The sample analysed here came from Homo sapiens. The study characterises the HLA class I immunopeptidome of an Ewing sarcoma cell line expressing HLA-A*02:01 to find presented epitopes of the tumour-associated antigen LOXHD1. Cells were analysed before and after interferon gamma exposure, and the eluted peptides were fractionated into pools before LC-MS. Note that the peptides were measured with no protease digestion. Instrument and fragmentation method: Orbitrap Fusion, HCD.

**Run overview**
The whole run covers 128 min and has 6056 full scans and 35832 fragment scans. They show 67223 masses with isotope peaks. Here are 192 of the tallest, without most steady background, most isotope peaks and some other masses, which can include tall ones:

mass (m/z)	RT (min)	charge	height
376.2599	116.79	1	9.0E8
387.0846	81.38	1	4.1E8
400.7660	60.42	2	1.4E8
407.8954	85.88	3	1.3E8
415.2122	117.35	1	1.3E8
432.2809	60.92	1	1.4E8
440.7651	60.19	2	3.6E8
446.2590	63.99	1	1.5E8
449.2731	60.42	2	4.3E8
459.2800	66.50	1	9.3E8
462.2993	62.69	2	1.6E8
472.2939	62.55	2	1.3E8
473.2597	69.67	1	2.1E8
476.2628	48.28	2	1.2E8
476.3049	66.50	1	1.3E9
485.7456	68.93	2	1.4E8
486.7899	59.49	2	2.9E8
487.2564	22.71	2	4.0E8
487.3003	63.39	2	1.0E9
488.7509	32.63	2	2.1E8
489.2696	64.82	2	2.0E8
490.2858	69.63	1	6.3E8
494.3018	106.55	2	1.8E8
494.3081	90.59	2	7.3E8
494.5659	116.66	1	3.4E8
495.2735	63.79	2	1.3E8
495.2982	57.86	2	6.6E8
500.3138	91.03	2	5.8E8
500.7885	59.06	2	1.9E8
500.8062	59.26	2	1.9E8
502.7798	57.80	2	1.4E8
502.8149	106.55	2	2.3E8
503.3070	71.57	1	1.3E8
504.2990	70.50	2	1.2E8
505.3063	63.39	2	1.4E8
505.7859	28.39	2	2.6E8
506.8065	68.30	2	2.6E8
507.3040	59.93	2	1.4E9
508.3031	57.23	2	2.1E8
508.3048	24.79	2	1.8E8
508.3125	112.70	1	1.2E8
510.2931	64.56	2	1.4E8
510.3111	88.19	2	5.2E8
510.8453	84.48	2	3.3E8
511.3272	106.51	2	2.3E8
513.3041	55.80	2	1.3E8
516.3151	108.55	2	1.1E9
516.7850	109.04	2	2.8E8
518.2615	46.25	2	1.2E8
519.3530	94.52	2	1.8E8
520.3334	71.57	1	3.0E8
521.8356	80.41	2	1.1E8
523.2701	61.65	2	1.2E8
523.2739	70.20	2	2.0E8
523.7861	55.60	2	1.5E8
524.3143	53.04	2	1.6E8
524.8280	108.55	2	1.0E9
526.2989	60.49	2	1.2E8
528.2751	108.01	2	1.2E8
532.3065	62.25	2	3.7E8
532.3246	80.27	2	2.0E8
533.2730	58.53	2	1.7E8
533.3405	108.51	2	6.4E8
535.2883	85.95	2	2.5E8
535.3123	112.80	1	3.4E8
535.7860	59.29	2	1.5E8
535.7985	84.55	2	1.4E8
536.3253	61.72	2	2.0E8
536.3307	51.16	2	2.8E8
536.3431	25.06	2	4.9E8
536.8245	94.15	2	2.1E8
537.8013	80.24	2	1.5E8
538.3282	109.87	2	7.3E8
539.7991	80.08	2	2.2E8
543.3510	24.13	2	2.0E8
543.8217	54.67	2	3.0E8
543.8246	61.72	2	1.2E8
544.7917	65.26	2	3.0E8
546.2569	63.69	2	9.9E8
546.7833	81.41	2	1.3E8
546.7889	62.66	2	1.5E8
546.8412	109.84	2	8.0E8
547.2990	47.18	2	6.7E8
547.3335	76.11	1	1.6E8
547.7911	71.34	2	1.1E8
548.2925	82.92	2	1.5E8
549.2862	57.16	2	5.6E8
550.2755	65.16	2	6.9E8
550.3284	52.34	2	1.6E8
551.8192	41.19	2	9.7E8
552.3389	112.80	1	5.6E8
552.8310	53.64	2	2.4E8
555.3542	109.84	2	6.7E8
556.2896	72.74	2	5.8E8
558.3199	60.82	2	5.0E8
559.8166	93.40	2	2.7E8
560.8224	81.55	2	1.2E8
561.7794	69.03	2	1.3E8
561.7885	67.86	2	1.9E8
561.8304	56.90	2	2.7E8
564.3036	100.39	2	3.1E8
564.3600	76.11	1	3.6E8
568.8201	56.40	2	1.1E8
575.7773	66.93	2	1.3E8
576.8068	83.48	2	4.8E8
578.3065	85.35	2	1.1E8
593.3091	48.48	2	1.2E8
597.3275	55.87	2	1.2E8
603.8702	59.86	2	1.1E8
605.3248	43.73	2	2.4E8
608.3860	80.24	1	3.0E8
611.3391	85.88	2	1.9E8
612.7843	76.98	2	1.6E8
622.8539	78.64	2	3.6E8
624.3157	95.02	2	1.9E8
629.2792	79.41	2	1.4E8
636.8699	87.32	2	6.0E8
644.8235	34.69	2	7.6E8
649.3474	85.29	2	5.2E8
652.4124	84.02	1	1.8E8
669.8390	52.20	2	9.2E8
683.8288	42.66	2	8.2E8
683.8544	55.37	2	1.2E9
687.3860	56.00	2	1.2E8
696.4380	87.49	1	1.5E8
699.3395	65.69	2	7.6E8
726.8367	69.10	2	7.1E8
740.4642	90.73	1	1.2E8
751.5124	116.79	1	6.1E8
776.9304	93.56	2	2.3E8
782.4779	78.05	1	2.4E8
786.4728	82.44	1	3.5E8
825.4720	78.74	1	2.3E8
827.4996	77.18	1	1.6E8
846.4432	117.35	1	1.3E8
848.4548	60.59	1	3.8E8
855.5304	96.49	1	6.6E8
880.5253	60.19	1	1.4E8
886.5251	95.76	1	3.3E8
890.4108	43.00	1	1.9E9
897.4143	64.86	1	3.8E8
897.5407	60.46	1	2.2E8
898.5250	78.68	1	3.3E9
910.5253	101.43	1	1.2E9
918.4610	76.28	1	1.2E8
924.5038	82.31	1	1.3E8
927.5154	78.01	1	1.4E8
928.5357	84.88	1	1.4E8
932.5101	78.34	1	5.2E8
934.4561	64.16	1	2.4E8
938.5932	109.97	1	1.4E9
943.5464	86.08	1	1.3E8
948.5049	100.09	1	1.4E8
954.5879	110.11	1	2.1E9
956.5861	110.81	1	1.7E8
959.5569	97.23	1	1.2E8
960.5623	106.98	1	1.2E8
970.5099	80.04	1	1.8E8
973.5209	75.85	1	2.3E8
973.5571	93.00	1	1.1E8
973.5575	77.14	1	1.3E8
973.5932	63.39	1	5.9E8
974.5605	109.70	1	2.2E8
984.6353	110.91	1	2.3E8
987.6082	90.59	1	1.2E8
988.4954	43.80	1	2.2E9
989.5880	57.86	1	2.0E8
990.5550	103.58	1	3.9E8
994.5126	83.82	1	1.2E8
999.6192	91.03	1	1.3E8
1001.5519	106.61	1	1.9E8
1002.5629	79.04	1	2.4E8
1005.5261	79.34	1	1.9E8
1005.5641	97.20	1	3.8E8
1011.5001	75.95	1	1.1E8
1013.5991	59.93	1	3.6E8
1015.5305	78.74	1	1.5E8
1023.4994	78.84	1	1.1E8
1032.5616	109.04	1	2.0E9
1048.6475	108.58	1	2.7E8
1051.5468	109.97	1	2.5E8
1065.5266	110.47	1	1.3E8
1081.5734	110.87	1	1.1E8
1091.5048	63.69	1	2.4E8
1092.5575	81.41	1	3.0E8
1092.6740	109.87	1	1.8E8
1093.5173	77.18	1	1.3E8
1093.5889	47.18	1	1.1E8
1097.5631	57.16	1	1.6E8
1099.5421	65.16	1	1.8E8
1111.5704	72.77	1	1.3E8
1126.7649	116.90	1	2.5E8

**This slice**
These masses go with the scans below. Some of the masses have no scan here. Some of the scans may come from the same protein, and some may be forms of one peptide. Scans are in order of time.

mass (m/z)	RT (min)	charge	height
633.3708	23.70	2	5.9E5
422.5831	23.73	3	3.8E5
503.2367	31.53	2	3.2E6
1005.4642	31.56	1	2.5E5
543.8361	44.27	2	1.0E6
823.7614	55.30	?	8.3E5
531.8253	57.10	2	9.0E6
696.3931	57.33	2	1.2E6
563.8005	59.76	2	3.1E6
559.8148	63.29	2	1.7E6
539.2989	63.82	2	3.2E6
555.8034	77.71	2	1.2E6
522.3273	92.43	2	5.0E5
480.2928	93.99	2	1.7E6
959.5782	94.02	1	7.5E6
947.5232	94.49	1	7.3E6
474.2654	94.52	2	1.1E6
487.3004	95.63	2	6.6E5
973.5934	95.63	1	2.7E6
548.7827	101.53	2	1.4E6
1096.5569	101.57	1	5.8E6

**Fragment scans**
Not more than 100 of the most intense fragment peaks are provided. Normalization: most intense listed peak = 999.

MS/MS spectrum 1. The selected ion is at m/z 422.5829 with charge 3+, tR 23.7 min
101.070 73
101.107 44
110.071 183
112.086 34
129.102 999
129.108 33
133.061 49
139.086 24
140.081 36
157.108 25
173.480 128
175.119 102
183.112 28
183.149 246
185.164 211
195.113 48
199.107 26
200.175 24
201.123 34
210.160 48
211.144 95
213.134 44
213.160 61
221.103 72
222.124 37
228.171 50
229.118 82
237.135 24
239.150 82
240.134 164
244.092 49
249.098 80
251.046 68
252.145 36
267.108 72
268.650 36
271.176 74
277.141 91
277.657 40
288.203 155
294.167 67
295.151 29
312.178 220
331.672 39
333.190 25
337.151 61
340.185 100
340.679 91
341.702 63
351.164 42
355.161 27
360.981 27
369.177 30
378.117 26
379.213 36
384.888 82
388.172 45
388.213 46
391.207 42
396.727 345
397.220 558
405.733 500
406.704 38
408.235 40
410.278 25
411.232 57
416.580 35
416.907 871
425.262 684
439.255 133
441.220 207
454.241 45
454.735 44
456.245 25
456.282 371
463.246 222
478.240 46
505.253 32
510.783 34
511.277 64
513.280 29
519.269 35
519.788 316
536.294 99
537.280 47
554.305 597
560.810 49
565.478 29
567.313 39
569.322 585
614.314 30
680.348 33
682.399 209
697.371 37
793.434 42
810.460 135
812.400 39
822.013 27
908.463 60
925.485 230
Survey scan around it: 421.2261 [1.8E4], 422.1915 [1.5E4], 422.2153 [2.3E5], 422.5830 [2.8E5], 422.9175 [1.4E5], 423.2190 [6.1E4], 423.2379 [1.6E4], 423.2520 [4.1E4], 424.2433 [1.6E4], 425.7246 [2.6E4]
Matched peaks:
ion	m/z
y(2) +RL	288.203
y(3) +H	425.262
y(3)^2+	213.134
y(4) +E	554.305
y(4)^2+	277.657
y(5) +K	682.399
y(5)^2+	341.702
y(6) +Q	810.460
y(6)^2+	405.733
y(7) +D	925.485
y(7)^2+	463.246
y(8)^2+ +L	519.788
y(9)^2+ +V	569.322
b(2) +KV	228.171
b(4) +LD	456.282
y(2)-NH3	271.176
y(3)-NH3	408.235
y(4)-H2O	536.294
y(4)-NH3	537.280
y(4)-H2O^2+	268.650
y(5)-NH3^2+	333.190
y(6)-NH3	793.434
y(6)-H2O^2+	396.727
y(6)-NH3^2+	397.220
y(7)-NH3	908.463
y(7)-H2O^2+	454.241
y(7)-NH3^2+	454.735
y(8)-H2O^2+	510.783
y(8)-NH3^2+	511.277
y(9)-NH3^2+	560.810
b(2)-H2O	210.160
b(2)-NH3	211.144
b(4)-NH3	439.255
b(5)-NH3	567.313
a(1)	101.107
a(2)	200.175
precursor-H2O^3+	416.580
precursor-NH3^3+	416.907
internal-VL-CO	185.164
internal-LD-CO	201.123
internal-VL	213.160
internal-LD	229.118
internal-DQ	244.092
internal-EH-H2O	249.098
internal-EH	267.108
internal-HR	294.167
internal-VLDQ	456.245
Q immonium	101.070
H immonium	110.071
R-NH3 immonium	112.086
Suggested sequence: KVLDQKEHRL - 0.99

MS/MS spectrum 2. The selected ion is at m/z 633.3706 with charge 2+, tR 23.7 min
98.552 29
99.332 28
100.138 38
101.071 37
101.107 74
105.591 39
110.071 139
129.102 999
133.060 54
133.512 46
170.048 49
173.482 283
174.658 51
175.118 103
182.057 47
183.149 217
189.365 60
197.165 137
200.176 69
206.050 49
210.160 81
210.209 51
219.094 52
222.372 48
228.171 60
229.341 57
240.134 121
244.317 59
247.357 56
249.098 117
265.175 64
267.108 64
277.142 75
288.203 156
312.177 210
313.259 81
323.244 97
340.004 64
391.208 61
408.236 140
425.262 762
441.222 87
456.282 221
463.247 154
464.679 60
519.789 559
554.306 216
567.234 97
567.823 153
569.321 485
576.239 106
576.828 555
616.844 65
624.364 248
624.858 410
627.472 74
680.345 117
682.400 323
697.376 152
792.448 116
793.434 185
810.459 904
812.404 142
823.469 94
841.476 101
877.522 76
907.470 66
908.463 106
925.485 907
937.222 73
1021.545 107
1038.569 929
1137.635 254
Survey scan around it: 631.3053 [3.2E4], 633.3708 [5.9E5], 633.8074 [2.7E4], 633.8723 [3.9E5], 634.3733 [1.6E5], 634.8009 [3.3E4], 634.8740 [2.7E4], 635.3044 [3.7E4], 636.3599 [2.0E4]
Same neutral mass as scan 1, at another charge and at about the same time. Shared peaks include that scan's y(3), y(4), y(5), y(6), y(7), y(7)^2+, y(8)^2+ and y(9)^2+.
Matched peaks:
ion	m/z
y(2) +RL	288.203
y(3) +H	425.262
y(4) +E	554.306
y(5) +K	682.400
y(6) +Q	810.459
y(7) +D	925.485
y(7)^2+	463.247
y(8) +L	1038.569
y(8)^2+	519.789
y(9) +V	1137.635
y(9)^2+	569.321
b(2) +KV	228.171
b(4) +LD	456.282
b(7) +QKE	841.476
b(9)^2+ +HR	567.823
y(3)-NH3	408.236
y(6)-H2O	792.448
y(6)-NH3	793.434
y(7)-H2O	907.470
y(7)-NH3	908.463
y(8)-NH3	1021.545
b(2)-H2O	210.160
b(3)-H2O	323.244
b(7)-H2O	823.469
a(1)	101.107
a(2)	200.176
a(3)	313.259
precursor-H2O^2+	624.364
precursor-NH3^2+	624.858
internal-EH-H2O	249.098
internal-EH	267.108
Q immonium	101.071
H immonium	110.071
Suggested sequence: KVLDQKEHRL - 0.99

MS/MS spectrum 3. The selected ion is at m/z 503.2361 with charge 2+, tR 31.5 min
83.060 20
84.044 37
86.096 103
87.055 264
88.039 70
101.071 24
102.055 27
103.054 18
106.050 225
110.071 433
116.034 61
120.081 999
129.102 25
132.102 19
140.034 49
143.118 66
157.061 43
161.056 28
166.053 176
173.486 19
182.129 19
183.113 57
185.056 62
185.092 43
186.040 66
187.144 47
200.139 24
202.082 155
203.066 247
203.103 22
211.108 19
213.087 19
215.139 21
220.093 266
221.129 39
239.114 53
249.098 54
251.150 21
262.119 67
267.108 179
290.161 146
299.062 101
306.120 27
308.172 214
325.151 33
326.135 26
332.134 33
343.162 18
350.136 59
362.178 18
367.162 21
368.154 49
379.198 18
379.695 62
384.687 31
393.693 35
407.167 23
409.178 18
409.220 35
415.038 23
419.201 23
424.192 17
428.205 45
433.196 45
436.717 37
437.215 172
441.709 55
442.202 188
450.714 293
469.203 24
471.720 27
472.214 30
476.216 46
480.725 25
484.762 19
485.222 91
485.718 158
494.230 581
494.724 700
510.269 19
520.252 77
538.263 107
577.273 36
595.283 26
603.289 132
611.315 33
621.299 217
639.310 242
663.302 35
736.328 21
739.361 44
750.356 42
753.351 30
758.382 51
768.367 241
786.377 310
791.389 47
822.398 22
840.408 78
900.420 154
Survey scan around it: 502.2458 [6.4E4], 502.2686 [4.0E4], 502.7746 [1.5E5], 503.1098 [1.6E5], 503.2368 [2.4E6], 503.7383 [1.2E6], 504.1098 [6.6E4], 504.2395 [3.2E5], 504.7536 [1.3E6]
Matched peaks:
ion	m/z
y(1) +S	106.050
y(2) +N	220.093
y(3) +F	367.162
b(3) +GIH	308.172
b(4) +E	437.215
b(5) +T	538.263
b(6) +T	639.310
b(7) +F	786.377
b(7)^2+	393.693
b(8) +N	900.420
b(8)^2+	450.714
y(1)-H2O	88.039
y(2)-H2O	202.082
y(2)-NH3	203.066
y(3)-NH3	350.136
y(7)-H2O^2+	409.178
b(3)-H2O	290.161
b(4)-H2O	419.201
b(5)-H2O	520.252
b(6)-H2O	621.299
b(7)-H2O	768.367
b(7)-H2O^2+	384.687
b(8)-H2O^2+	441.709
b(8)-NH3^2+	442.202
a(2)	143.118
a(4)	409.220
a(5)	510.269
a(6)	611.315
a(7)	758.382
precursor-H2O^2+	494.230
precursor-NH3^2+	494.724
internal-TT-H2O	185.092
internal-TT	203.103
internal-HE-CO	239.114
internal-HE-H2O	249.098
internal-IH	251.150
internal-FN	262.119
internal-HE	267.108
internal-HET	368.154
internal-HETT	469.203
E-H2O immonium	84.044
L/I immonium	86.096
N immonium	87.055
E immonium	102.055
H immonium	110.071
F immonium	120.081
Suggested sequence: GIHETTFNS - 0.99
Probably co-isolated: QVDPPTTTM(ox) (2+, m/z 503.23): y(1) 166.053, b(3) 343.162, y(6) 663.302, b(7) 739.361, b(8) 840.408

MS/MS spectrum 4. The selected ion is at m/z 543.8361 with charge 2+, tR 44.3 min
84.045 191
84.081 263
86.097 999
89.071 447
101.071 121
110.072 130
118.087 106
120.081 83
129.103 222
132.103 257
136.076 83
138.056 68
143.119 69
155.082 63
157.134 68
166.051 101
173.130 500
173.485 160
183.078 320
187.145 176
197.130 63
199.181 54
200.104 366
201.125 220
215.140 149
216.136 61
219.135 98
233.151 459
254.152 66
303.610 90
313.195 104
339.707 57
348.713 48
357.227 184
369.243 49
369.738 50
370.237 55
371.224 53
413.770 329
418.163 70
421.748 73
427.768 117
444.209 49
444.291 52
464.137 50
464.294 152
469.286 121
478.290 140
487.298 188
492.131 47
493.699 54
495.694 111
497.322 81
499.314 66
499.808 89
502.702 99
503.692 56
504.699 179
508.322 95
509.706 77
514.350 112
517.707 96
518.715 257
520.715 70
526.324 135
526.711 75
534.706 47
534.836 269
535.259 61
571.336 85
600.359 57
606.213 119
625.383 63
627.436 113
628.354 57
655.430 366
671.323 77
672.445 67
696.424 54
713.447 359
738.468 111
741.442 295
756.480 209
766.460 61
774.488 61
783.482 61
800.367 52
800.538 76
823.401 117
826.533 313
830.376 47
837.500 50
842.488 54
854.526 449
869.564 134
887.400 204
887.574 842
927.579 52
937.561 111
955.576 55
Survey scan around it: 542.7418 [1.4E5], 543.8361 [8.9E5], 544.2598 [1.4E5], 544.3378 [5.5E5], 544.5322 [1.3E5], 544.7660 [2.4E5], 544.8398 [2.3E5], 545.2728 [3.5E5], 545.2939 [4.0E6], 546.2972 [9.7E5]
Matched peaks:
ion	m/z
y(1) +L	132.103
y(2) +T	233.151
y(6)	672.445
y(7) +K	800.538
y(8) +S	887.574
y(8)^2+	444.291
y(9)^2+ +Q	508.322
b(2) +AQ	200.104
b(5) +SKR	571.336
b(6) +G	628.354
b(7) +I	741.442
b(7)^2+	371.224
b(8) +L	854.526
b(8)^2+	427.768
b(9) +T	955.576
b(9)^2+	478.290
y(2)-H2O	215.140
y(8)-H2O	869.564
y(9)-H2O^2+	499.314
y(9)-NH3^2+	499.808
b(2)-NH3	183.078
b(8)-NH3	837.500
b(9)-H2O	937.561
b(9)-H2O^2+	469.286
a(6)	600.359
a(7)	713.447
a(8)	826.533
a(9)	927.579
precursor-H2O^2+	534.836
Q-NH3 immonium	84.045
K-NH3 immonium	84.081
L/I immonium	86.097
Q immonium	101.071
Suggested sequence: AQSKRGILTL - 0.99

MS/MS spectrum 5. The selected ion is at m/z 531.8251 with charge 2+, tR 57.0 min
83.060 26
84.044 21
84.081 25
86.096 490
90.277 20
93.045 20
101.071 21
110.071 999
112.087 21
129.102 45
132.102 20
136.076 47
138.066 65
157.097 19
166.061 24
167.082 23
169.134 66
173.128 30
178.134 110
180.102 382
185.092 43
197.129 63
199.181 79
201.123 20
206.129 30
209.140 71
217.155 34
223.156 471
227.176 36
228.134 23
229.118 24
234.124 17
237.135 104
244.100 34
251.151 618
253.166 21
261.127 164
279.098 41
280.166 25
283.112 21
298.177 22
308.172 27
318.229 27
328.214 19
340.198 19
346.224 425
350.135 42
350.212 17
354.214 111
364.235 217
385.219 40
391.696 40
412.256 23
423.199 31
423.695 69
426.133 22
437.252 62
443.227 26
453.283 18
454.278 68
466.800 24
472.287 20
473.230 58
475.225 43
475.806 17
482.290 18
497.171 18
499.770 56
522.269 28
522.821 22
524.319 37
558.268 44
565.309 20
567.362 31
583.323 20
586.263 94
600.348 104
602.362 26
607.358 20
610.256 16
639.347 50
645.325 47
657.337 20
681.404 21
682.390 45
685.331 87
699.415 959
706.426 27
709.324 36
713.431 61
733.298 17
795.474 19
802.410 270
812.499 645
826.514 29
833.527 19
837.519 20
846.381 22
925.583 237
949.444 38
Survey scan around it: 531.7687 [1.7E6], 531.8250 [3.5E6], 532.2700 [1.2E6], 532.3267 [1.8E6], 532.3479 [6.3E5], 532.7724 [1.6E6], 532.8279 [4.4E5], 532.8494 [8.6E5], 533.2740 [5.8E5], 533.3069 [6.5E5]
Matched peaks:
ion	m/z
y(5)	602.362
y(6) +P	699.415
y(6)^2+	350.212
y(7) +I	812.499
y(8) +L	925.583
b(2) +HL	251.151
b(3) +I	364.235
y(2)-H2O	228.134
y(2)-NH3	229.118
y(3)-NH3	385.219
y(6)-H2O	681.404
y(6)-NH3	682.390
y(7)-NH3	795.474
b(3)-H2O	346.224
a(2)	223.156
precursor-H2O^2+	522.821
internal-PS-CO	157.097
internal-PS-H2O	167.082
internal-SL-CO	173.128
internal-PS	185.092
internal-LI-CO	199.181
internal-SL	201.123
internal-LI	227.176
internal-IPS-H2O	280.166
internal-IPS	298.177
internal-PSLR	454.278
Q-NH3 immonium	84.044
L/I immonium	86.096
Q immonium	101.071
H immonium	110.071
R-NH3 immonium	112.087
Suggested sequence: HLIPSLRQV - 0.75 or HLLPSLRQV - 0.20
Leucine and isoleucine cannot be told apart here.
Probably co-isolated: LM(ox)YDAVHVV (2+, m/z 531.77): y(2) 217.155, b(2) 261.127, y(3) 354.214, y(4) 453.283, y(5) 524.319, b(5) 610.256, y(6) 639.347, b(6) 709.324, y(7) 802.410, b(7) 846.381, y(8) 949.444

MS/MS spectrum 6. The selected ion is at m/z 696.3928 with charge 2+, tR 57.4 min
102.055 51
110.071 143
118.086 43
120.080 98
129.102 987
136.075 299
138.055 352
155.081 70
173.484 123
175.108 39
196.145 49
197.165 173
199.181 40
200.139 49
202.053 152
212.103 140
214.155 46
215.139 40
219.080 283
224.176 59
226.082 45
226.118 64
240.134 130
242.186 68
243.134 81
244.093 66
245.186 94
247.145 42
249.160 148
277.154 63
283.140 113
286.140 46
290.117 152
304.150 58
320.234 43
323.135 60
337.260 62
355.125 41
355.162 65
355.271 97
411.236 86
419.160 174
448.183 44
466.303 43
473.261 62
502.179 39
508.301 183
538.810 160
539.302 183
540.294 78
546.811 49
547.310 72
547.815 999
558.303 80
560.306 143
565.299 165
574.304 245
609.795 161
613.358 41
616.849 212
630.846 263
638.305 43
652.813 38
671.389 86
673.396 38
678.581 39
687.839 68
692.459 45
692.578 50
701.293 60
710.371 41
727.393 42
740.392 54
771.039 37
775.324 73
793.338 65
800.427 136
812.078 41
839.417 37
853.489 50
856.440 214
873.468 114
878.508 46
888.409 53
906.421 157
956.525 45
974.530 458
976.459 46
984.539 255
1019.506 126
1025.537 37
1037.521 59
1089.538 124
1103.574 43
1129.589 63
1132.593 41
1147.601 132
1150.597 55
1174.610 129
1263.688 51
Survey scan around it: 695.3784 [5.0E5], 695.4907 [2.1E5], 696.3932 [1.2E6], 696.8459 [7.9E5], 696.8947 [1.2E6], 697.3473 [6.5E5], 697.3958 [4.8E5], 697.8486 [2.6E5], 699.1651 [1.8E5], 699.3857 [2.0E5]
Matched peaks:
ion	m/z
y(2) +IL	245.186
y(8)	1037.521
y(9) +I	1150.597
y(10) +L	1263.688
b(2) +KL	242.186
b(3) +I	355.271
b(5) +EE	613.358
b(6) +N	727.393
b(7) +E	856.440
b(8) +K	984.539
b(9) +Y	1147.601
b(9)^2+	574.304
b(10)^2+ +I	630.846
y(8)-H2O	1019.506
y(9)-H2O	1132.593
b(2)-H2O	224.176
b(3)-H2O	337.260
b(4)-H2O	466.303
b(6)-NH3	710.371
b(7)-NH3	839.417
b(9)-H2O	1129.589
b(9)-H2O^2+	565.299
internal-EENE	502.179
E immonium	102.055
Y immonium	136.075
Suggested sequence: KLIEENEKYIL - 0.99

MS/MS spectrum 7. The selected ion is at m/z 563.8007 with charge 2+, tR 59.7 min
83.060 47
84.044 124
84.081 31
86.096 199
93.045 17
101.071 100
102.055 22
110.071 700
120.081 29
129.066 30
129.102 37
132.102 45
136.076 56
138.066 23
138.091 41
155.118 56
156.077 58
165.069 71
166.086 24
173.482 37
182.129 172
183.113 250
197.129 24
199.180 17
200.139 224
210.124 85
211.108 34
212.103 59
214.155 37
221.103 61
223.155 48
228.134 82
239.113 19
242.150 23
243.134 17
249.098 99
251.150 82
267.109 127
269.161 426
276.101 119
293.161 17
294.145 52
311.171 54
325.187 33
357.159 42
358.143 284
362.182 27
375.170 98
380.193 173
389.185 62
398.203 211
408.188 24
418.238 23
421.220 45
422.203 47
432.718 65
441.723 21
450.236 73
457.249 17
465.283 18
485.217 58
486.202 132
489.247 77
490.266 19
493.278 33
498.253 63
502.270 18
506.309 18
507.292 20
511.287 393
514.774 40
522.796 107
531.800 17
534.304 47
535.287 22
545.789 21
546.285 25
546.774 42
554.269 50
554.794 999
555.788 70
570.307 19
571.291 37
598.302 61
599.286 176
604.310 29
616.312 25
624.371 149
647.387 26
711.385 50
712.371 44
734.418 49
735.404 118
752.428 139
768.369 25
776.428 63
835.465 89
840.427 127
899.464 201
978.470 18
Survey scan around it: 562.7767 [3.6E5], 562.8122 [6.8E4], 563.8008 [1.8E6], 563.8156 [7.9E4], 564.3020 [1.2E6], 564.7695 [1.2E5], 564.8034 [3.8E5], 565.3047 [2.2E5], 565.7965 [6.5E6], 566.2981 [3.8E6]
Matched peaks:
ion	m/z
y(1) +L	132.102
y(2) +H	269.161
y(3) +E	398.203
y(4) +I	511.287
y(5) +I	624.371
y(6) +Q	752.428
y(7) +M(ox)	899.464
y(7)^2+	450.236
b(2) +QV	228.134
b(3) +M(ox)	375.170
b(5) +QI	616.312
b(8)^2+ +IEH	498.253
y(2)-H2O	251.150
y(3)-H2O	380.193
y(4)-H2O	493.278
y(6)-H2O	734.418
y(6)-NH3	735.404
y(7)-CH4SO	835.465
y(7)-CH4SO^2+	418.238
y(7)-NH3^2+	441.723
b(2)-H2O	210.124
b(2)-NH3	211.108
b(3)-CH4SO	311.171
b(3)-H2O	357.159
b(3)-NH3	358.143
b(4)-H2O	485.217
b(4)-NH3	486.202
b(5)-H2O	598.302
b(5)-NH3	599.286
b(6)-H2O	711.385
b(6)-NH3	712.371
b(7)-H2O	840.427
b(8)-NH3	978.470
b(8)-H2O^2+	489.247
a(1)	101.071
a(2)	200.139
precursor-CH4SO^2+	531.800
precursor-H2O^2+	554.794
internal-QI-CO	214.155
internal-EH-CO	239.113
internal-QI	242.150
internal-IE	243.134
internal-EH-H2O	249.098
internal-EH	267.109
internal-M(ox)Q	276.101
internal-M(ox)QI	389.185
internal-M(ox)QII	502.270
E-H2O immonium	84.044
L/I immonium	86.096
E immonium	102.055
H immonium	110.071
Suggested sequence: QVM(ox)QIIEHL - 0.99

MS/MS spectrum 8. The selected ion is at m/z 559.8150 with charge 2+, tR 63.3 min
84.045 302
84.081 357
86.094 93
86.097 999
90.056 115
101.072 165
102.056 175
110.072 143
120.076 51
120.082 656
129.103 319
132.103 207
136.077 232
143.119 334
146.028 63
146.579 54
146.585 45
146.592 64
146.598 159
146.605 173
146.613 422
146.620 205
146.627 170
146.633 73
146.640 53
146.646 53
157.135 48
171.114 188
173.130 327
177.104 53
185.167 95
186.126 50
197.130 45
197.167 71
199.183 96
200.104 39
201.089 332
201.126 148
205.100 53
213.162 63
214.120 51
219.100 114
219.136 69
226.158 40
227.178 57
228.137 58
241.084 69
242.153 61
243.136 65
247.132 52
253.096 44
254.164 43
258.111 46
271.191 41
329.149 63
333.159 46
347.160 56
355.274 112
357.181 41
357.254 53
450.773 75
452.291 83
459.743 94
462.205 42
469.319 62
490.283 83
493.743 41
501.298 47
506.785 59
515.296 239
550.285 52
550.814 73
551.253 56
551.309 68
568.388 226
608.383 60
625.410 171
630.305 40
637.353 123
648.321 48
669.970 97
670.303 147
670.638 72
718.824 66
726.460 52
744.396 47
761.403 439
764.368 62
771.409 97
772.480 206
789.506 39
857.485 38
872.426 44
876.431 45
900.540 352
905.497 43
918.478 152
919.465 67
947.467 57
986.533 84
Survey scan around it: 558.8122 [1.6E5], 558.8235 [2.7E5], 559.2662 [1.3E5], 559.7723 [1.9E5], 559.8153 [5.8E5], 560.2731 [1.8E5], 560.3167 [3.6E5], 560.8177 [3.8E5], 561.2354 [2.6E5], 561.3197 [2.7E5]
Matched peaks:
ion	m/z
y(1) +A	90.056
y(2) +E	219.100
y(3) +Q	347.160
y(5) +GF	551.253
y(7) +NV	764.368
b(3) +KLL	355.274
b(4) +N	469.319
b(5) +V	568.388
b(6) +G	625.410
b(7) +F	772.480
b(8) +Q	900.540
b(8)^2+	450.773
b(9)^2+ +E	515.296
y(2)-H2O	201.089
y(3)-H2O	329.149
b(4)-NH3	452.291
b(6)-NH3	608.383
b(9)-NH3^2+	506.785
precursor-H2O^2+	550.814
precursor-NH3^2+	551.309
internal-GFQ	333.159
internal-GFQE	462.205
E-H2O immonium	84.045
K-NH3 immonium	84.081
L/I immonium	86.097
Q immonium	101.072
E immonium	102.056
F immonium	120.082
Suggested sequence: KLLNVGFQEA - 0.99

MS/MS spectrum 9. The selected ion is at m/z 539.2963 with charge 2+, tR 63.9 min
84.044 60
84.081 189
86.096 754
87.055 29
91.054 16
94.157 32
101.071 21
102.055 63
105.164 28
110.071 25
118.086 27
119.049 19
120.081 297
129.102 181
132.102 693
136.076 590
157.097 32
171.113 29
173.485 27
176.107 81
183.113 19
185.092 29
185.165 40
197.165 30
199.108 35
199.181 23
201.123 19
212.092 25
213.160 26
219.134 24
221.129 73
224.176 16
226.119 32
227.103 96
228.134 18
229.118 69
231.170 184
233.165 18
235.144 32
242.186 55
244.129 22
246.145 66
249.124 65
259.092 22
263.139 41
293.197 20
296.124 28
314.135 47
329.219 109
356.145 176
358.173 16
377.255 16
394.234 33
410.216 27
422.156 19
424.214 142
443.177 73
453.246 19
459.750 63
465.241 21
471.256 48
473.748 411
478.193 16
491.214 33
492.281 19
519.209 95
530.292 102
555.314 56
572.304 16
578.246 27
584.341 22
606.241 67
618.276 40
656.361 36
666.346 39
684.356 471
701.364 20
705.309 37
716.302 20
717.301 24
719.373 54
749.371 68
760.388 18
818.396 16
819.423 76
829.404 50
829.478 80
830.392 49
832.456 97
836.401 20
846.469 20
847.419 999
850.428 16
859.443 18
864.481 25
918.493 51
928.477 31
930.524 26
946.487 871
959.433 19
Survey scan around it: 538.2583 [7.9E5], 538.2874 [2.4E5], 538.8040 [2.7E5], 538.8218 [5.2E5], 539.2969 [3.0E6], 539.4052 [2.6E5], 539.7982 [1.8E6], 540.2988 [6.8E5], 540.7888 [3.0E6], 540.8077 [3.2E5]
Matched peaks:
ion	m/z
y(1) +L	132.102
y(2) +V	231.170
y(3) +Y	394.234
y(6) +PEE	749.371
y(7) +S	836.401
b(2) +KL	242.186
b(3) +S	329.219
b(5) +PE	555.314
b(6) +E	684.356
b(7) +Y	847.419
b(7)^2+	424.214
b(8) +V	946.487
b(8)^2+	473.748
y(2)-H2O	213.160
y(7)-H2O	818.396
b(2)-H2O	224.176
b(6)-H2O	666.346
b(7)-H2O	829.404
b(7)-NH3	830.392
b(8)-H2O	928.477
a(6)	656.361
a(7)	819.423
a(8)	918.493
precursor-H2O^2+	530.292
internal-SP-CO	157.097
internal-LS-H2O	183.113
internal-SP	185.092
internal-PE-CO	199.108
internal-LS	201.123
internal-PE	227.103
internal-YV-CO	235.144
internal-EE	259.092
internal-YV	263.139
internal-SPE-H2O	296.124
internal-SPE	314.135
internal-PEE	356.145
internal-EEY	422.156
internal-SPEE	443.177
internal-PEEY	519.209
internal-PEEYV	618.276
E-H2O immonium	84.044
K-NH3 immonium	84.081
L/I immonium	86.096
E immonium	102.055
Y immonium	136.076
Suggested sequence: KLSPEEYVL - 0.99
Probably co-isolated: FTNDKIINL (2+, m/z 539.30): y(2) 246.145, b(2) 249.124, b(4) 478.193, b(6) 719.373, y(7) 829.478, b(7) 832.456, y(8) 930.524

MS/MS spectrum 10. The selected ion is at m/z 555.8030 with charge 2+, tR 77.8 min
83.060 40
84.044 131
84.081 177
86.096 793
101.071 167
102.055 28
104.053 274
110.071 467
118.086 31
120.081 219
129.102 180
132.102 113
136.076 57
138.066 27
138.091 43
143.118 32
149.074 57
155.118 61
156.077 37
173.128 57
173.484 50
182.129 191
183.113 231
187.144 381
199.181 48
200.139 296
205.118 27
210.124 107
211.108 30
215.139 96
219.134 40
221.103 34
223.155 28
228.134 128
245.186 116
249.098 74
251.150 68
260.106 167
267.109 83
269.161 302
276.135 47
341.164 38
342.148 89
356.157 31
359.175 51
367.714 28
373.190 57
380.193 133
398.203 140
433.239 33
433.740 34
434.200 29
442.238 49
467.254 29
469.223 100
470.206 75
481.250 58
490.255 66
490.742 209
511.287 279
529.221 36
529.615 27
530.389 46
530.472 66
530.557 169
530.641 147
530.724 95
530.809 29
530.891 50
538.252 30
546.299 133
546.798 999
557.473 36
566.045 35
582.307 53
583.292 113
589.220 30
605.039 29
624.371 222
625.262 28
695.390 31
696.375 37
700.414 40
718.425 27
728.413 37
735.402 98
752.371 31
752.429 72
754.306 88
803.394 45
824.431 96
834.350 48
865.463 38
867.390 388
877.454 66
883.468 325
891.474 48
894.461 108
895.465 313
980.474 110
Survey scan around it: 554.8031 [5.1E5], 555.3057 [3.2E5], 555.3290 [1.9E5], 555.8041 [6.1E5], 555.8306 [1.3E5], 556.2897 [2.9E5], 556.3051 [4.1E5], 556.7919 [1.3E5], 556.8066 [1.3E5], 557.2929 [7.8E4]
Compared with scan 7, the neutral mass is about 16.00 Da lighter. The peaks in common include scan 7's b(2), y(1), y(2), y(3), y(4), y(5) and y(6). Shifted by that mass, divided by the ion's charge: that scan's b(3) to 359.175, b(8)^2+ to 490.255, y(7) to 883.468, y(7)^2+ to 442.238.
Matched peaks:
ion	m/z
y(1) +L	132.102
y(2) +H	269.161
y(3) +E	398.203
y(4) +I	511.287
y(5) +I	624.371
y(6) +Q	752.429
y(7) +M	883.468
y(7)^2+	442.238
b(2) +QV	228.134
b(3) +M	359.175
b(8)^2+	490.255
y(2)-H2O	251.150
y(3)-H2O	380.193
y(6)-NH3	735.402
y(6)-H2O^2+	367.714
y(7)-H2O	865.463
b(2)-H2O	210.124
b(2)-NH3	211.108
b(3)-H2O	341.164
b(3)-NH3	342.148
b(4)-H2O	469.223
b(4)-NH3	470.206
b(5)-H2O	582.307
b(5)-NH3	583.292
b(6)-H2O	695.390
b(6)-NH3	696.375
b(7)-H2O	824.431
b(8)-H2O^2+	481.250
a(1)	101.071
a(2)	200.139
precursor-H2O^2+	546.798
internal-EH-H2O	249.098
internal-MQ	260.106
internal-EH	267.109
internal-MQI	373.190
E-H2O immonium	84.044
L/I immonium	86.096
E immonium	102.055
M immonium	104.053
H immonium	110.071
Suggested sequence: QVMQIIEHL - 0.99

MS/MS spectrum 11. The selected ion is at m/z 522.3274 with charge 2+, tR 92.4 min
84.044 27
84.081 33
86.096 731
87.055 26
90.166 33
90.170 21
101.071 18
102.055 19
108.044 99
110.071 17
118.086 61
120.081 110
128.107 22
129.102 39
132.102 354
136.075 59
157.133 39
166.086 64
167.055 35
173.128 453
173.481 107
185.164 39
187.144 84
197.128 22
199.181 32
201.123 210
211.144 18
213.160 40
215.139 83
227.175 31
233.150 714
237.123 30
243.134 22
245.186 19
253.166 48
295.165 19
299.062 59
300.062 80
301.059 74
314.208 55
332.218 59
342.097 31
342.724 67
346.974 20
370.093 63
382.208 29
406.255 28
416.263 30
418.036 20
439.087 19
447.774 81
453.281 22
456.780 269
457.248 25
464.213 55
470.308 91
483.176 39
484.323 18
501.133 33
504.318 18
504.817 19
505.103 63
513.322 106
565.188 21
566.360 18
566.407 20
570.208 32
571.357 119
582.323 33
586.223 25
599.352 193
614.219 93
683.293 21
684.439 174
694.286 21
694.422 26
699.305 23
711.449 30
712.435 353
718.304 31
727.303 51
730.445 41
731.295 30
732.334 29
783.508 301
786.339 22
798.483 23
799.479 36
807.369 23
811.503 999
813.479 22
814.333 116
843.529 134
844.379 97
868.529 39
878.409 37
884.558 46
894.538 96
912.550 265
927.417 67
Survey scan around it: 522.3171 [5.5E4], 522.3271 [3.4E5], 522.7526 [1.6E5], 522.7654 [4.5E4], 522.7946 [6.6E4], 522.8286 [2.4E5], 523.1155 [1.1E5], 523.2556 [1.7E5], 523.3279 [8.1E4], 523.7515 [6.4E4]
Matched peaks:
ion	m/z
y(1) +L	132.102
y(2) +T	233.150
y(3) +V	332.218
y(6) +REL	730.445
y(7) +L	843.529
b(2) +SL	201.123
b(3) +L	314.208
b(4) +R	470.308
b(5) +E	599.352
b(6) +L	712.435
b(7) +V	811.503
b(7)^2+	406.255
b(8) +T	912.550
b(8)^2+	456.780
y(2)-H2O	215.139
b(4)-NH3	453.281
b(5)-NH3	582.323
b(6)-H2O	694.422
b(8)-H2O	894.538
b(8)-H2O^2+	447.774
a(2)	173.128
a(5)	571.357
a(6)	684.439
a(7)	783.508
a(8)	884.558
precursor-H2O^2+	513.322
internal-LV-CO	185.164
internal-LL-CO	199.181
internal-LV	213.160
internal-LL	227.175
internal-EL	243.134
E-H2O immonium	84.044
L/I immonium	86.096
E immonium	102.055
Suggested sequence: SLLRELVTL - 0.99

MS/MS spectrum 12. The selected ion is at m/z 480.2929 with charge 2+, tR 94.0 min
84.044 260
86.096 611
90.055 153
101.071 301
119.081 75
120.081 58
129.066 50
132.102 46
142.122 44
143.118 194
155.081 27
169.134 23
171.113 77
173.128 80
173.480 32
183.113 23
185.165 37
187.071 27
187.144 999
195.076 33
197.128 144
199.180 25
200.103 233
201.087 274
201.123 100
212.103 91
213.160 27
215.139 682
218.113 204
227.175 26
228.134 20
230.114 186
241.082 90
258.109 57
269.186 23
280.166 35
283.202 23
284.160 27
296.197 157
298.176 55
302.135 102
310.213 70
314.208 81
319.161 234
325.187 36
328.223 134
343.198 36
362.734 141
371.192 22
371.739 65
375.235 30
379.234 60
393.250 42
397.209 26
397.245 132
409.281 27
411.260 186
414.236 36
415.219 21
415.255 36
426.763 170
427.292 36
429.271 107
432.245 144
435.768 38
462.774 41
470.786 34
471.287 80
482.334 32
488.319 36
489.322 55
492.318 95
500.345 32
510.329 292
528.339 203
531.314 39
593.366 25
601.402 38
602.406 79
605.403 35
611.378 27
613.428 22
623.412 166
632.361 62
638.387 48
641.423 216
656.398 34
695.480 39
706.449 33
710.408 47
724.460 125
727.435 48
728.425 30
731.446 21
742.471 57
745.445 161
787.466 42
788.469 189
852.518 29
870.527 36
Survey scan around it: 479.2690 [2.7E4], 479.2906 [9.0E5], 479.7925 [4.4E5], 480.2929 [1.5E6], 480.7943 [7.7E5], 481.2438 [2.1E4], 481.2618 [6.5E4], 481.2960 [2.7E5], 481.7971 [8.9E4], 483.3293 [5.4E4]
Matched peaks:
ion	m/z
y(1) +A	90.055
y(2) +Q	218.113
y(3) +T	319.161
y(4) +L	432.245
y(5) +V	531.314
y(6) +T	632.361
y(7) +L	745.445
b(2) +TL	215.139
b(3) +L	328.223
b(4) +T	429.271
b(5) +V	528.339
b(6) +L	641.423
b(7) +T	742.471
b(8) +Q	870.527
y(2)-H2O	200.103
y(2)-NH3	201.087
y(3)-NH3	302.135
y(4)-H2O	414.236
y(4)-NH3	415.219
y(7)-H2O	727.435
y(7)-NH3	728.425
b(2)-H2O	197.128
b(3)-H2O	310.213
b(4)-H2O	411.260
b(5)-H2O	510.329
b(6)-H2O	623.412
b(7)-H2O	724.460
b(8)-H2O	852.518
a(2)	187.144
a(5)	500.345
a(6)	613.428
precursor-H2O^2+	471.287
internal-TV-CO	173.128
internal-TV-H2O	183.113
internal-VL-CO	185.165
internal-LL-CO	199.180
internal-TV	201.123
internal-TQ-H2O	212.103
internal-VL	213.160
internal-LL	227.175
internal-TQ	230.114
internal-LTV-H2O	296.197
internal-LTV	314.208
internal-LTQ-H2O	325.187
internal-LTQ	343.198
internal-TVLT	415.255
internal-LLTV	427.292
Q-NH3 immonium	84.044
L/I immonium	86.096
Q immonium	101.071
Suggested sequence: TLLTVLTQA - 0.99
Probably co-isolated: GLGELLRSL (2+, m/z 479.29): y(1) 132.102, b(2) 171.113, b(3) 228.134, y(3) 375.235, y(4) 488.319, y(5) 601.402, y(7) 787.466

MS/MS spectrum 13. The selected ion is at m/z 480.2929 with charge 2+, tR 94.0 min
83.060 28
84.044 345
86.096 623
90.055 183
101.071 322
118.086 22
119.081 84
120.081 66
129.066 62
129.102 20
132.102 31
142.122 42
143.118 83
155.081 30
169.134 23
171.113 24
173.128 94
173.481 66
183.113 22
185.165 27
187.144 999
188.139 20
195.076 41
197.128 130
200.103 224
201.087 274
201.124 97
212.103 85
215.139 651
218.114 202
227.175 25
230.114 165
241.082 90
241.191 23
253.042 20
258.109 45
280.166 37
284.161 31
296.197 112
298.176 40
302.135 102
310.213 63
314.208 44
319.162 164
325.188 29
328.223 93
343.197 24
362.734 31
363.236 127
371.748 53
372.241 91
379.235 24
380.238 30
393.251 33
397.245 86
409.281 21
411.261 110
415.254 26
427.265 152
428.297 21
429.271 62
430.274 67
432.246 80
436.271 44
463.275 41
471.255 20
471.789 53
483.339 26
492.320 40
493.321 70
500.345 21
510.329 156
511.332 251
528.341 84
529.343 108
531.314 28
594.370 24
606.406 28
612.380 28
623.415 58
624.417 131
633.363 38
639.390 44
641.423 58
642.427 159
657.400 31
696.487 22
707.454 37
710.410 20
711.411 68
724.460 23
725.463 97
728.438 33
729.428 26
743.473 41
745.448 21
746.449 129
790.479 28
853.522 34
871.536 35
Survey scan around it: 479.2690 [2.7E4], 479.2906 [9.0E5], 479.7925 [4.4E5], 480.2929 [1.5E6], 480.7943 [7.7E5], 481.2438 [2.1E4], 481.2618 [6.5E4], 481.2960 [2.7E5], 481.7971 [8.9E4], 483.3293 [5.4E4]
The same precursor as scan 12 and at about the same time. Recurring here: scan 12's b(5), b(6), y(1), y(2), y(3), y(4), y(5) and y(7).
Matched peaks:
ion	m/z
y(1) +A	90.055
y(2) +Q	218.114
y(3) +T	319.162
y(4) +L	432.246
y(5) +V	531.314
y(7) +LT	745.448
b(2) +TL	215.139
b(3) +L	328.223
b(4) +T	429.271
b(5) +V	528.341
b(6) +L	641.423
y(2)-H2O	200.103
y(2)-NH3	201.087
y(3)-NH3	302.135
b(2)-H2O	197.128
b(3)-H2O	310.213
b(4)-H2O	411.261
b(5)-H2O	510.329
b(6)-H2O	623.415
b(7)-H2O	724.460
a(2)	187.144
a(5)	500.345
internal-TV-CO	173.128
internal-TV-H2O	183.113
internal-TV	201.124
internal-TQ-H2O	212.103
internal-LL	227.175
internal-TQ	230.114
internal-LTV-H2O	296.197
internal-LTV	314.208
internal-LTQ-H2O	325.188
internal-LTQ	343.197
internal-TVLT	415.254
Q-NH3 immonium	84.044
L/I immonium	86.096
Q immonium	101.071
Suggested sequence: TLLTVLTQA - 0.99

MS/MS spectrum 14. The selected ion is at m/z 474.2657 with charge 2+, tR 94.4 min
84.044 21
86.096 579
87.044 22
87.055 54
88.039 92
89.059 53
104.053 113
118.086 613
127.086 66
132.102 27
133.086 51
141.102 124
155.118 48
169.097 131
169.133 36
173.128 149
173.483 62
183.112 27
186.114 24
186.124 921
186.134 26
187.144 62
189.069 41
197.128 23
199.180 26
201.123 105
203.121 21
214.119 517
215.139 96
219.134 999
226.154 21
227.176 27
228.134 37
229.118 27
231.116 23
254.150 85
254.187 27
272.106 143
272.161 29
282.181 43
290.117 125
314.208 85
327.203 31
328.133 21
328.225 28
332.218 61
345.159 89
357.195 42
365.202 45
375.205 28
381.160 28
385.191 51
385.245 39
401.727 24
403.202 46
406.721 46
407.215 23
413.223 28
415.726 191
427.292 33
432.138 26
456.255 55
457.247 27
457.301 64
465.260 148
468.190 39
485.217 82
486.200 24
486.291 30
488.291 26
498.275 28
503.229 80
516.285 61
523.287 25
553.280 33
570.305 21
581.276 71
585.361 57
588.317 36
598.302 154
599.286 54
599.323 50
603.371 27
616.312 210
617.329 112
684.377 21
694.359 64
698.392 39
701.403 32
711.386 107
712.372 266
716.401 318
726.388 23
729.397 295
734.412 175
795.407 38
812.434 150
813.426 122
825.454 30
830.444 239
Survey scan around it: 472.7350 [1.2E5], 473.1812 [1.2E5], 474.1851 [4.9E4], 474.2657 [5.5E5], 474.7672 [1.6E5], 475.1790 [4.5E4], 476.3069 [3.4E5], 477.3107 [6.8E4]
Matched peaks:
ion	m/z
y(1) +V	118.086
y(2) +T	219.134
y(3) +L	332.218
y(6) +GTL	603.371
y(7) +M	734.412
b(2) +NV	214.119
b(3) +M	345.159
b(5) +GT	503.229
b(6) +L	616.312
b(7) +L	729.397
b(8) +T	830.444
y(2)-H2O	201.123
y(3)-H2O	314.208
y(4)-H2O	427.292
y(6)-H2O	585.361
y(7)-H2O	716.401
b(3)-NH3	328.133
b(5)-H2O	485.217
b(5)-NH3	486.200
b(6)-H2O	598.302
b(6)-NH3	599.286
b(7)-H2O	711.386
b(7)-NH3	712.372
b(8)-H2O	812.434
a(1)	87.055
a(2)	186.124
a(6)	588.317
a(7)	701.403
precursor-H2O^2+	465.260
internal-TL-CO	187.144
internal-MG	189.069
internal-TL-H2O	197.128
internal-LL-CO	199.180
internal-VM-CO	203.121
internal-TL	215.139
internal-LL	227.176
internal-VM	231.116
internal-GTL-H2O	254.150
internal-MGT-H2O	272.106
internal-GTL	272.161
internal-MGT	290.117
internal-TLL	328.225
internal-GTLL	385.245
internal-MGTL	403.202
L/I immonium	86.096
M immonium	104.053
Suggested sequence: NVMGTLLTV - 0.99

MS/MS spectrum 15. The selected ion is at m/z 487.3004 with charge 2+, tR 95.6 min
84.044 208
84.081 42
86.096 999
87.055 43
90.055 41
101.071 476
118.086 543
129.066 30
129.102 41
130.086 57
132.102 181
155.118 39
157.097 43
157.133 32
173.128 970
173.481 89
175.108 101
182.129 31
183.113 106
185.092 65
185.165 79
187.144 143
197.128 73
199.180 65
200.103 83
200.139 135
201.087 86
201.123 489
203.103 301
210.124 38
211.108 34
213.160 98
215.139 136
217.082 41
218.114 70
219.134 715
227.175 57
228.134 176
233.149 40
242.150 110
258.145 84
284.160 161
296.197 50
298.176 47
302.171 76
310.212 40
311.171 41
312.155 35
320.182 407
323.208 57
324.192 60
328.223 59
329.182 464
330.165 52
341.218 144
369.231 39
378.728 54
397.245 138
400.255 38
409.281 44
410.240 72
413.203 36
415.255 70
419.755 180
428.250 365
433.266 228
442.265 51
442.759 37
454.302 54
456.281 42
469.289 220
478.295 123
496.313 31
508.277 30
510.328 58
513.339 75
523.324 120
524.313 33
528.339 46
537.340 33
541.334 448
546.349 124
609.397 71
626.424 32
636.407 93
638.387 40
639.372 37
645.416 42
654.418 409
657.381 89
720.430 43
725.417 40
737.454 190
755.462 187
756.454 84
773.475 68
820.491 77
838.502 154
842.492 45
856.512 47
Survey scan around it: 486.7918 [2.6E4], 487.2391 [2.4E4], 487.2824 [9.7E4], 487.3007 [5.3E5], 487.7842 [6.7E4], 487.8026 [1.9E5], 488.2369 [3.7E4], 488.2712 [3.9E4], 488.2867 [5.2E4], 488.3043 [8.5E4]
Matched peaks:
ion	m/z
y(1) +V	118.086
y(2) +T	219.134
y(3) +T	320.182
y(4) +L	433.266
y(5) +L	546.349
y(6) +V	645.416
y(7) +Q	773.475
b(2) +SL	201.123
b(3) +Q	329.182
b(4) +V	428.250
b(5) +L	541.334
b(6) +L	654.418
b(7) +T	755.462
b(8) +T	856.512
y(3)-H2O	302.171
y(4)-H2O	415.255
y(5)-H2O	528.339
y(7)-NH3	756.454
b(2)-H2O	183.113
b(3)-H2O	311.171
b(3)-NH3	312.155
b(4)-H2O	410.240
b(5)-H2O	523.324
b(6)-H2O	636.407
b(7)-H2O	737.454
b(8)-H2O	838.502
a(2)	173.128
a(4)	400.255
a(5)	513.339
a(6)	626.424
precursor-H2O^2+	478.295
internal-TT-CO	175.108
internal-TT-H2O	185.092
internal-VL-CO	185.165
internal-LT-CO	187.144
internal-LT-H2O	197.128
internal-LL-CO	199.180
internal-QV-CO	200.139
internal-TT	203.103
internal-VL	213.160
internal-LT	215.139
internal-LL	227.175
internal-QV	228.134
internal-LQ	242.150
internal-LLT-H2O	310.212
internal-LLT	328.223
internal-LQV	341.218
internal-LQVL	454.302
Q-NH3 immonium	84.044
L/I immonium	86.096
Q immonium	101.071
Suggested sequence: SLQVLLTTV - 0.99

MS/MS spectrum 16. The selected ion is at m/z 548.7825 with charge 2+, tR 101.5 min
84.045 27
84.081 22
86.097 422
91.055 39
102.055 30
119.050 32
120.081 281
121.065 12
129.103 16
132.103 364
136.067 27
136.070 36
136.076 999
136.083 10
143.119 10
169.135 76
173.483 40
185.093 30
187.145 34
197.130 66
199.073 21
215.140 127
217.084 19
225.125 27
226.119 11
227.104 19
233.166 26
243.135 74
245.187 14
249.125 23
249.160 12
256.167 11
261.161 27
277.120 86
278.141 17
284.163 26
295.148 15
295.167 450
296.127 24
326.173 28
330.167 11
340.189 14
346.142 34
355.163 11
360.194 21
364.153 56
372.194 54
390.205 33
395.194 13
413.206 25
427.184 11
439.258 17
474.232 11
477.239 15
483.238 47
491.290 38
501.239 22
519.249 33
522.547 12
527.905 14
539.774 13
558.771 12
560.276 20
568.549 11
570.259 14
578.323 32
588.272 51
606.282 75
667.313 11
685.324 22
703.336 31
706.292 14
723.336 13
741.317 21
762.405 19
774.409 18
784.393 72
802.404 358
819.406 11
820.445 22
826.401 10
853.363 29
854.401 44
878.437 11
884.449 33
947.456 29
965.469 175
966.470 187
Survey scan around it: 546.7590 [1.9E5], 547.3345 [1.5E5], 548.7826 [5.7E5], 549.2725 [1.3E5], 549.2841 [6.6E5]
Matched peaks:
ion	m/z
y(1) +L	132.103
y(2) +Y	295.167
y(4) +PV	491.290
y(5) +S	578.323
b(2) +EL	243.135
b(3) +F	390.205
b(4) +E	519.249
b(5) +S	606.282
b(6) +P	703.336
b(7) +V	802.404
b(8) +Y	965.469
b(2)-H2O	225.125
b(3)-H2O	372.194
b(4)-H2O	501.239
b(5)-H2O	588.272
b(6)-H2O	685.324
b(7)-H2O	784.393
b(8)-H2O	947.456
a(1)	102.055
a(2)	215.140
a(7)	774.409
internal-PV-CO	169.135
internal-SP	185.093
internal-PV	197.130
internal-ES-H2O	199.073
internal-ES	217.084
internal-LF-CO	233.166
internal-FE-CO	249.125
internal-LF	261.161
internal-FE	277.120
internal-SPV	284.163
internal-FES-H2O	346.142
internal-PVY	360.194
internal-FES	364.153
internal-ESPV	413.206
internal-LFES	477.239
E-H2O immonium	84.045
L/I immonium	86.097
F immonium	120.081
Y immonium	136.076
b(8) M+1	966.470
Suggested sequence: ELFESPVYL - 0.99

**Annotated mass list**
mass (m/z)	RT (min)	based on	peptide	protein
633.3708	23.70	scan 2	KVLDQKEHRL	HNRNPAB
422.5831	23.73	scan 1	KVLDQKEHRL	HNRNPAB
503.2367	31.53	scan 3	GIHETTFNS	ACTG1 (or a close relative)
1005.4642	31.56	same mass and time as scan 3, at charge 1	GIHETTFNS	ACTG1 (or a close relative)
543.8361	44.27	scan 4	AQSKRGILTL	ACTG1 (or a close relative)
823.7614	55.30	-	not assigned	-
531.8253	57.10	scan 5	HLIPSLRQV (I or L uncertain)	ADGRA2 (or a close relative)
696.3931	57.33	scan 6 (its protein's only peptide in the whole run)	KLIEENEKYIL	NCAM2 (rests on one peptide)
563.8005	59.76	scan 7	QVM(ox)QIIEHL	INTS2
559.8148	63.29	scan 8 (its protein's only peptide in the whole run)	KLLNVGFQEA	B4GALT1 (rests on one peptide)
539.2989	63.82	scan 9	KLSPEEYVL	TMBIM4
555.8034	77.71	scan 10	QVMQIIEHL	INTS2
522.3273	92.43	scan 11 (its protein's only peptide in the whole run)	SLLRELVTL	B3GAT1 (rests on one peptide)
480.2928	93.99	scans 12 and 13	TLLTVLTQA	INTS2
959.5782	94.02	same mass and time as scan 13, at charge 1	TLLTVLTQA	INTS2
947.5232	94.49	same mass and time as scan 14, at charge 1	NVMGTLLTV	INTS2
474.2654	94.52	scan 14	NVMGTLLTV	INTS2
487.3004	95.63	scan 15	SLQVLLTTV	TMBIM4
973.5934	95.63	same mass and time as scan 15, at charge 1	SLQVLLTTV	TMBIM4
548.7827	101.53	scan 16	ELFESPVYL	INTS2
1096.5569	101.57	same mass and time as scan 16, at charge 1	ELFESPVYL	INTS2

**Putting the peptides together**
- Scans 3 and 4: 2 peptides of Actin, cytoplasmic 2 (ACTG1, P63261). These scans cover residues 58-67 and 273-281 of its 375 residues. Each could also come from a close relative.
- Scans 7, 10, 12, 13, 14 and 16: 4 peptides of Integrator complex subunit 2 (INTS2, Q9H0H0). These scans cover residues 166-174, 770-778 and 1082-1094 of its 1204 residues.
- Scans 9 and 15: 2 peptides of Protein lifeguard 4 (TMBIM4, Q9HC24). These scans cover residues 43-51 and 204-212 of its 238 residues.